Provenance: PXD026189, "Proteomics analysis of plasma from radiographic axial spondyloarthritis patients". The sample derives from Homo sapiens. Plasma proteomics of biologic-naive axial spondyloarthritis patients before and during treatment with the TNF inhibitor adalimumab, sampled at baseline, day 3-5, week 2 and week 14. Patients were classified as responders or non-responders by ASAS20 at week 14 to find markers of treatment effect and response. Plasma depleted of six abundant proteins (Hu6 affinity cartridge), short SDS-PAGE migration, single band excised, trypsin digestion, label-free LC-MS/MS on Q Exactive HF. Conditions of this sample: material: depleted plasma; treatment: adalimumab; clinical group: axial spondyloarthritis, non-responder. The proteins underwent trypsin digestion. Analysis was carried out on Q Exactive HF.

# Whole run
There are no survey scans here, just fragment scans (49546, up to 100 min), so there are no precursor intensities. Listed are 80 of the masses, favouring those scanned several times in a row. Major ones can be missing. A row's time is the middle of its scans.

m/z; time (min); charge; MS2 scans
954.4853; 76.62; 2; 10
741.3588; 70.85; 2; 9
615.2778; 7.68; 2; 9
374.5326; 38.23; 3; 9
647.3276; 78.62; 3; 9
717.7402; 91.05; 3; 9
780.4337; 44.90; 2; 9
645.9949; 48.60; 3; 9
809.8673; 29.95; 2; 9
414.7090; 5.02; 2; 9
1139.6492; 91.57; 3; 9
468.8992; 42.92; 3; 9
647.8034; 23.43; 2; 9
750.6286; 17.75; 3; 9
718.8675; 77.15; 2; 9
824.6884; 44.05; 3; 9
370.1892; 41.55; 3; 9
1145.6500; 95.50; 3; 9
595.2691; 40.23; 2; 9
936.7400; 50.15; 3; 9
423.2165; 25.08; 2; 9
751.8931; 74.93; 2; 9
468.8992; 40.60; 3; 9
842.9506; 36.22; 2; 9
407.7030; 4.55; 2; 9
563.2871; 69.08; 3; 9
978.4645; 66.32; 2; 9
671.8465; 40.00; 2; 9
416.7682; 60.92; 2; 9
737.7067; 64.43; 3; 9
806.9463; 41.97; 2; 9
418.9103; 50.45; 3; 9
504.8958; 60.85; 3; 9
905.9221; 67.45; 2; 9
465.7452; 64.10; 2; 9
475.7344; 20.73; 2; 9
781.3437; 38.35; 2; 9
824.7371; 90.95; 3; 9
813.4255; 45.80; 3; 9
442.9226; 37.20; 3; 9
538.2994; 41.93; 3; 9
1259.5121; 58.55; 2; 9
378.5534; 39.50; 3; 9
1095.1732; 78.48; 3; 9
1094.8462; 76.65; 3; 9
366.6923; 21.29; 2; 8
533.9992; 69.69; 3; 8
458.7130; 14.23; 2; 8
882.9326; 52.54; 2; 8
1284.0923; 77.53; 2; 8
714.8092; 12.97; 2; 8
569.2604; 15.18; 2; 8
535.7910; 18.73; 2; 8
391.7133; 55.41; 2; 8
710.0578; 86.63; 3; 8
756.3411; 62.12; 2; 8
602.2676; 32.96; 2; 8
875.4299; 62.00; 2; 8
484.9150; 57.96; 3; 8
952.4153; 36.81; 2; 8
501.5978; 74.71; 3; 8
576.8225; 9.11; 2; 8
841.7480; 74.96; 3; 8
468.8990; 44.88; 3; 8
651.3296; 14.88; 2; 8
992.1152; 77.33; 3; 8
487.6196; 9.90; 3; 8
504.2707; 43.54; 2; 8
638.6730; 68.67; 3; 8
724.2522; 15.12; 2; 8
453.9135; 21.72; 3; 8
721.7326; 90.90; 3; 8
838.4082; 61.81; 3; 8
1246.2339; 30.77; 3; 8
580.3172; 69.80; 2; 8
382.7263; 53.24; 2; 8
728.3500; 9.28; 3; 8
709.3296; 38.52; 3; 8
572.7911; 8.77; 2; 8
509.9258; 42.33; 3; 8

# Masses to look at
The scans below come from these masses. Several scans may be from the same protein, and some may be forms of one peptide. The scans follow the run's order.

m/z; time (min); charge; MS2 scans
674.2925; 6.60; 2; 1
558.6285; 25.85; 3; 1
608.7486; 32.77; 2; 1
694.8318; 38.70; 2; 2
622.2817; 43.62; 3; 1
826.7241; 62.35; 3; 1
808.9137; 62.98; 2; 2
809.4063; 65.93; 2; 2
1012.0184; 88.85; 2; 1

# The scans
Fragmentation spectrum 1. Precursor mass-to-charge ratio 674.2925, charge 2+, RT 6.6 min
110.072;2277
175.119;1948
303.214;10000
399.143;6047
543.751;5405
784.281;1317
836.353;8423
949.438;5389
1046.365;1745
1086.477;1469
Best hit: TC[Carbamidomethyl]HIQ[Deamidated]EC[Carbamidomethyl]DKR
Certainty: 0.95
Protein: Thrombospondin-1 (THBS1, P07996)
Assignments: 303.214 is y2, 836.353 is y6, 399.143 is b3, 543.751 is y8(2+), 949.438 is y7, 110.072 is imm. H, 175.119 is y1

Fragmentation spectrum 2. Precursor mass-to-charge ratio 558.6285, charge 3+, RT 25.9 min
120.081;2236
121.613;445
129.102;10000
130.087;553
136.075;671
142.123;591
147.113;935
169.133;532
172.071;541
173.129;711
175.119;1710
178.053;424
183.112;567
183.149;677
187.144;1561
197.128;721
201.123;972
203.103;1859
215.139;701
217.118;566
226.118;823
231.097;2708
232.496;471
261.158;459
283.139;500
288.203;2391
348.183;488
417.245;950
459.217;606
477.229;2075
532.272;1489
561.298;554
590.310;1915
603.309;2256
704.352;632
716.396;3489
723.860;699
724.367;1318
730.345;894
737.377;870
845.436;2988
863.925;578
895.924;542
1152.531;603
Best hit: KVTEENKELAN[Deamidated]ELR
Certainty: 0.99
Protein: Thrombospondin-1 (THBS1, P07996)
Assignments: 716.396 is y6, 845.436 is y7, 288.203 is y2, 603.309 is y5, 175.119 is y1, 532.272 is y4, 417.245 is y3, 723.860 is y12(2+)

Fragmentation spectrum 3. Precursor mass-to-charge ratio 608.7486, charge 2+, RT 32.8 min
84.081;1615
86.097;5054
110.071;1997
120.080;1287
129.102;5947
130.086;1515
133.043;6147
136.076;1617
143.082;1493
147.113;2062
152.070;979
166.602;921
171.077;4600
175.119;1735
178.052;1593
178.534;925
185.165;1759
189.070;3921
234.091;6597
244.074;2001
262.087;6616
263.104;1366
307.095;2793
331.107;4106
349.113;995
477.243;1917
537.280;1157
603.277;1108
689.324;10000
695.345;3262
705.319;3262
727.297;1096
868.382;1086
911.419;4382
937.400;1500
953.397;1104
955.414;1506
Best hit: C[Carbamidomethyl]TSYP[Oxidation]DGSWK
Certainty: 0.50
Lower-ranked matches: C[Carbamidomethyl]TSYPDGSW[Oxidation]K 0.20; something unlisted 0.30
The site of the modification is ambiguous.
Protein: Thrombospondin-1 (THBS1, P07996), if the peptide is right
Assignments (first sequence): 262.087 is b2, 234.091 is a2, 133.043 is a1, 129.102 is y1-H2O, 331.107 is b3-H2O, 705.319 is y6, 147.113 is y1, 244.074 is b2-H2O, 477.243 is y4, 136.076 is imm. Y, 84.081 is imm. K-NH3, 130.086 is y1-NH3, 955.414 is y8, 937.400 is y8-H2O, 868.382 is y7, 349.113 is b3

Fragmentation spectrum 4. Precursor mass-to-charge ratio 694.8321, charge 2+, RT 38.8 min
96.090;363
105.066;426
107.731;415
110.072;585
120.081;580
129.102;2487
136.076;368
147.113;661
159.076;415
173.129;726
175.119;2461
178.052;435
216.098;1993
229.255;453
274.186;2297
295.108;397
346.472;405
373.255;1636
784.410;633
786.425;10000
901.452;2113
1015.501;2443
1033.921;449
Best hit: GTSQNDPNW[Oxidation]VVR
Certainty: 0.70
Lower-ranked matches: GTSQNDP[Oxidation]NWVVR 0.05; something unlisted 0.25
The site of the modification is ambiguous.
Protein: Thrombospondin-1 (THBS1, P07996), if the peptide is right
Assignments (first sequence): 786.425 is y6, 175.119 is y1, 1015.501 is y8, 274.186 is y2, 901.452 is y7, 216.098 is int. SQ, 373.255 is y3, 159.076 is b2

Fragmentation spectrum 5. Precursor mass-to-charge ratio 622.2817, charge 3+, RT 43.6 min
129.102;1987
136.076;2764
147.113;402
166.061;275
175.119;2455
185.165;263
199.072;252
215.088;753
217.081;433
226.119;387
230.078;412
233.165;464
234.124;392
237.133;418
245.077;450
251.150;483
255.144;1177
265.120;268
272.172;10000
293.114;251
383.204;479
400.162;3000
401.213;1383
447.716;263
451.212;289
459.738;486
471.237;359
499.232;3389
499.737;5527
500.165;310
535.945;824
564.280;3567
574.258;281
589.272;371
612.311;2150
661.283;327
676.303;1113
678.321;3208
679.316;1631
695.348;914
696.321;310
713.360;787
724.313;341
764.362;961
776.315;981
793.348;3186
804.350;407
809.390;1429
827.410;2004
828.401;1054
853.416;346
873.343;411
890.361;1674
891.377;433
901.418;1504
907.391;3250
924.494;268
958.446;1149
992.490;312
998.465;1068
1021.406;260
Best hit: FDHVITNMNN[Deamidated]NYEPR
Certainty: 0.60
Lower-ranked matches: FDHVITNMNNN[Deamidated]YEPR 0.30
The site of the modification is ambiguous.
Protein: Complement C1q subcomponent subunit B (C1QB, P02746)
Assignments (first sequence): 272.172 is y2, 564.280 is y4, 499.232 is b4, 907.391 is y7, 678.321 is y5, 793.348 is y6, 400.162 is b3, 136.076 is imm. Y, 175.119 is y1, 612.311 is b5, 827.410 is b7, 890.361 is y7-NH3, 809.390 is b7-H2O, 401.213 is y3, 255.144 is y2-NH3, 958.446 is b8, 776.315 is y6-NH3, 695.348 is b6-H2O, 713.360 is b6, 383.204 is y3-H2O, 237.133 is int. HV, 230.078 is int. NN[Deamidated], 471.237 is a4, 265.120 is int. YE-CO, 1021.406 is y8-NH3, 293.114 is int. YE

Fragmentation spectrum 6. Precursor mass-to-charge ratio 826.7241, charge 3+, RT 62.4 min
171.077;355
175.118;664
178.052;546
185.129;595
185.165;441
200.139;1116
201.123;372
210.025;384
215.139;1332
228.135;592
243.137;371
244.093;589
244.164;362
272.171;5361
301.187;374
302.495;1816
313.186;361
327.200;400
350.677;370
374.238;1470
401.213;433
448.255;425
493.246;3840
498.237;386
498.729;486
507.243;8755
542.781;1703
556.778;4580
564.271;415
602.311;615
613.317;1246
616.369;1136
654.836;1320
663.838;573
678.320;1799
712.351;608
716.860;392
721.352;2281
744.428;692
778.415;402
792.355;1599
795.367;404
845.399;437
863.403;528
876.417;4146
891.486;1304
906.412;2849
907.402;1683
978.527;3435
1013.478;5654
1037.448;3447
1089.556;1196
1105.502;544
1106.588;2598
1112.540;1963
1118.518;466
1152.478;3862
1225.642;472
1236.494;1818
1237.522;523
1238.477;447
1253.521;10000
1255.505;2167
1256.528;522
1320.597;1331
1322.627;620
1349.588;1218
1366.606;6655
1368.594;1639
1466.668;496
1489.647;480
Best hit: DQTIRFDHVITN[Deamidated]MNNNYEPR
Certainty: 0.99
Protein: Complement C1q subcomponent subunit B (C1QB, P02746)
Assignments: 1253.521 is y10, 507.243 is b8(2+), 1366.606 is y11, 1013.478 is b8, 272.171 is y2, 556.778 is b9(2+), 876.417 is b7, 1152.478 is y9, 1037.448 is y8, 906.412 is y7, 721.352 is b12(2+), 1112.540 is b9, 1236.494 is y10-NH3, 678.320 is y5, 792.355 is y6, 215.139 is int. TI, 654.836 is b11-H2O(2+), 613.317 is b10(2+), 1349.588 is y11-NH3, 175.118 is y1, 712.351 is b12-H2O(2+), 244.093 is b2, 663.838 is b11(2+), 498.729 is b8-NH3(2+), 1225.642 is b10, 401.213 is y3, 564.271 is y4, 498.237 is b8-H2O(2+)

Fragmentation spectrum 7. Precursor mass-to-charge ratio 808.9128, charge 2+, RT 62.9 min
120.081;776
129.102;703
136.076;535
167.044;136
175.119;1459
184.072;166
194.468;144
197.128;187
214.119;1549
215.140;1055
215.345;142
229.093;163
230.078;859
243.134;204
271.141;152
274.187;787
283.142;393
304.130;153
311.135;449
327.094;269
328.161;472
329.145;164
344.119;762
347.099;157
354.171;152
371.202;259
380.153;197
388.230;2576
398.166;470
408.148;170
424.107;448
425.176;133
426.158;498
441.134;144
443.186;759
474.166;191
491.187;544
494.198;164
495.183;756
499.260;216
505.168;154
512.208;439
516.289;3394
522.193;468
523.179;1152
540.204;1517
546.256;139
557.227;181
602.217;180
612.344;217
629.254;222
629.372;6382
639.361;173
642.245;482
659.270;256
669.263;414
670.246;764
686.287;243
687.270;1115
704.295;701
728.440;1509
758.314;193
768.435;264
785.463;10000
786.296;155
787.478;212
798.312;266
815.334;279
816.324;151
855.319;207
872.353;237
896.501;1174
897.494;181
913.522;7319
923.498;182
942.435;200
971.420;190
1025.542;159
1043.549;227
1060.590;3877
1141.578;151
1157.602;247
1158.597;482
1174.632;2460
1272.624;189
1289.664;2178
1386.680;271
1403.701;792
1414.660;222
Best hit: GGVNDNFQGVLQNVR
Certainty: 0.99
Protein: Thrombospondin-1 (THBS1, P07996)
Assignments: 785.463 is y7, 913.522 is y8, 629.372 is y5, 1060.590 is y9, 516.289 is y4, 388.230 is y3, 1174.632 is y10, 1289.664 is y11, 214.119 is b3, 540.204 is b6-NH3, 728.440 is y6, 175.119 is y1, 896.501 is y8-NH3, 687.270 is b7-NH3, 230.078 is int. ND, 1403.701 is y12, 274.187 is y2, 120.081 is imm. F, 344.119 is int. NDN, 443.186 is b5, 704.295 is b7, 491.187 is int. NDNF, 426.158 is b5-NH3, 328.161 is b4, 311.135 is b4-NH3, 815.334 is b8-NH3, 1386.680 is y12-NH3, 768.435 is y7-NH3, 371.202 is y3-NH3, 1157.602 is y10-NH3, 686.287 is b7-H2O, 872.353 is b9-NH3, 612.344 is y5-NH3, 499.260 is y4-NH3, 971.420 is b10-NH3, 1272.624 is y11-NH3, 557.227 is b6, 329.145 is int. VND, 271.141 is int. GVN, 425.176 is b5-H2O

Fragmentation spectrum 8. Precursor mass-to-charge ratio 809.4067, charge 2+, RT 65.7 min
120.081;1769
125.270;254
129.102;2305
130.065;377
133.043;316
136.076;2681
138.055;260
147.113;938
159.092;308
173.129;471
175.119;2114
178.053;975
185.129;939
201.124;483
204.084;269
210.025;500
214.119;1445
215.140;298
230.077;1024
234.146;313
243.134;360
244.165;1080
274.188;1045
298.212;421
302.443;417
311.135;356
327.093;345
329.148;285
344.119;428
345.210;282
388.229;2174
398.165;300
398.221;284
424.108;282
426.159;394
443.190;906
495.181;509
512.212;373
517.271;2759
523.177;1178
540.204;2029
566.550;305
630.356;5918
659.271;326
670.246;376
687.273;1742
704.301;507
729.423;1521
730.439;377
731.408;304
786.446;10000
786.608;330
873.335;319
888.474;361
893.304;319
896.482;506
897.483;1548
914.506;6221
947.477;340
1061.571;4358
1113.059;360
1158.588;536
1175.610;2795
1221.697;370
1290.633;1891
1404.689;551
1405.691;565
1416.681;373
Against scan 7, the neutral mass is about 0.99 Da heavier. Shared peaks include scan 7's b3, b5, b7, y1, y2 and y3. Moved by the same mass: that scan's y4 to 517.271, y5 to 630.356, y6 to 729.423, y7 to 786.446, y8 to 914.506.
Best hit: GGVNDNFQGVLQ[Deamidated]NVR
Certainty: 0.98
Protein: Thrombospondin-1 (THBS1, P07996)
Assignments: 786.446 is y7, 914.506 is y8, 630.356 is y5, 1061.571 is y9, 1175.610 is y10, 517.271 is y4, 388.229 is y3, 175.119 is y1, 540.204 is b6-NH3, 1290.633 is y11, 120.081 is imm. F, 687.273 is b7-NH3, 897.483 is y8-NH3, 729.423 is y6, 214.119 is b3, 274.188 is y2, 230.077 is int. ND, 443.190 is b5, 1405.691 is y12 isotope, 1404.689 is y12, 1158.588 is y10-NH3, 704.301 is b7, 344.119 is int. NDN, 426.159 is b5-NH3, 243.134 is int. LQ[Deamidated], 311.135 is b4-NH3, 215.140 is int. LQ[Deamidated]-CO, 329.148 is int. VND

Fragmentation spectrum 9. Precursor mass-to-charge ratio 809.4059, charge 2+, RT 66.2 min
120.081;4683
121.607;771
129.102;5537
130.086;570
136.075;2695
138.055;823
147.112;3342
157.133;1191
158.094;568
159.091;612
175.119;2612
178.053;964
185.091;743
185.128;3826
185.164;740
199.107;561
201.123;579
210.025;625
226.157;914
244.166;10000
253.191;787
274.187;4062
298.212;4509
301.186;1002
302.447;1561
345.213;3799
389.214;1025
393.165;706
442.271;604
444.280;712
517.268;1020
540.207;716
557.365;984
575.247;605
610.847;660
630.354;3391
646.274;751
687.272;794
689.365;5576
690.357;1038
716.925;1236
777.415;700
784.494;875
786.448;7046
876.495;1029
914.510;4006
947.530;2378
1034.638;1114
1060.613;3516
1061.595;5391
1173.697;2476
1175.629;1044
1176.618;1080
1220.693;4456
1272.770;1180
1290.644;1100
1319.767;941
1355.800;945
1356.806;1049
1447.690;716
Same precursor as scan 8. A modification may sit on another residue here, which would move the fragments between the two sites. The peaks in common include scan 8's y2, y4, y5, y7, y8, y9, y10 and y11.
Best hit: GGVNDNFQGVLQN[Deamidated]VR
Certainty: 0.98
Protein: Thrombospondin-1 (THBS1, P07996)
Assignments: 786.448 is y7, 1061.595 is y9, 120.081 is imm. F, 274.187 is y2, 914.510 is y8, 630.354 is y5, 175.119 is y1, 1290.644 is y11, 1175.629 is y10, 389.214 is y3, 517.268 is y4, 687.272 is b7-NH3, 540.207 is b6-NH3, 158.094 is y1-NH3

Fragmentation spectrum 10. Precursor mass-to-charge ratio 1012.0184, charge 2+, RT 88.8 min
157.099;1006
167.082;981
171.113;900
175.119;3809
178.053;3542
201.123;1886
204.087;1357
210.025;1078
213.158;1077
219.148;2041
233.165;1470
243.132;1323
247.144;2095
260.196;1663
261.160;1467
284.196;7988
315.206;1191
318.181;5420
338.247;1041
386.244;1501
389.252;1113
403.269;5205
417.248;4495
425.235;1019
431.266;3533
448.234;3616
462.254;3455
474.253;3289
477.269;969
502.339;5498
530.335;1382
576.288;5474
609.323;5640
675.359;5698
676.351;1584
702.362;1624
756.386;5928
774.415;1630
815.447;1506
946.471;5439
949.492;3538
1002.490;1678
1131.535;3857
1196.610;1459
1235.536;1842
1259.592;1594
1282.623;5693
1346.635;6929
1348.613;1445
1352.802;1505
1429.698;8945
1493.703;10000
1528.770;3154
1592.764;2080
Best hit: LGLFVFSQEM[Oxidation]VFFSDLK
Certainty: 0.99
Protein: Thrombospondin-1 (THBS1, P07996)
Assignments: 1493.703 is y12, 1429.698 is y12-CH4SO, 284.196 is b3, 1346.635 is y11, 756.386 is y6, 1282.623 is y11-CH4SO, 609.323 is y5, 502.339 is a5, 946.471 is y16-H2O(2+), 318.181 is int. GLF, 403.269 is a4, 417.248 is int. GLFV, 1131.535 is y9, 431.266 is b4, 462.254 is y4, 1528.770 is y13-CH4SO, 1592.764 is y13, 1002.490 is y8, 260.196 is y2, 1259.592 is y10, 530.335 is b5, 171.113 is b2

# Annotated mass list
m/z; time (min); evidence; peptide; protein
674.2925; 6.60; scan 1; TC[Carbamidomethyl]HIQ[Deamidated]EC[Carbamidomethyl]DKR; THBS1
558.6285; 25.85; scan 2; KVTEENKELAN[Deamidated]ELR; THBS1
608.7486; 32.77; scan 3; C[Carbamidomethyl]TSYP[Oxidation]DGSWK (only a guess); THBS1, if the peptide is right
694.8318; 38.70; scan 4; GTSQNDPNW[Oxidation]VVR (uncertain); THBS1, if the peptide is right
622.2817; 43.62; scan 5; FDHVITNMNN[Deamidated]NYEPR (site uncertain); C1QB
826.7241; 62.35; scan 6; DQTIRFDHVITN[Deamidated]MNNNYEPR; C1QB
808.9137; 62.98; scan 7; GGVNDNFQGVLQNVR; THBS1
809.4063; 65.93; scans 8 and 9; GGVNDNFQGVLQN[Deamidated]VR; THBS1
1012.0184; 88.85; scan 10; LGLFVFSQEM[Oxidation]VFFSDLK; THBS1

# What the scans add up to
- Scans 1, 2, 7, 8, 9 and 10: 4 peptides of Thrombospondin-1 (THBS1, P07996). These scans cover residues 202-216, 300-313, 422-431 and 1148-1164 of its 1170 residues. Scans 3 and 4 may belong here too.
- Scans 5 and 6: 2 peptides of Complement C1q subcomponent subunit B (C1QB, P02746). These scans cover residues 137-156 of its 253 residues.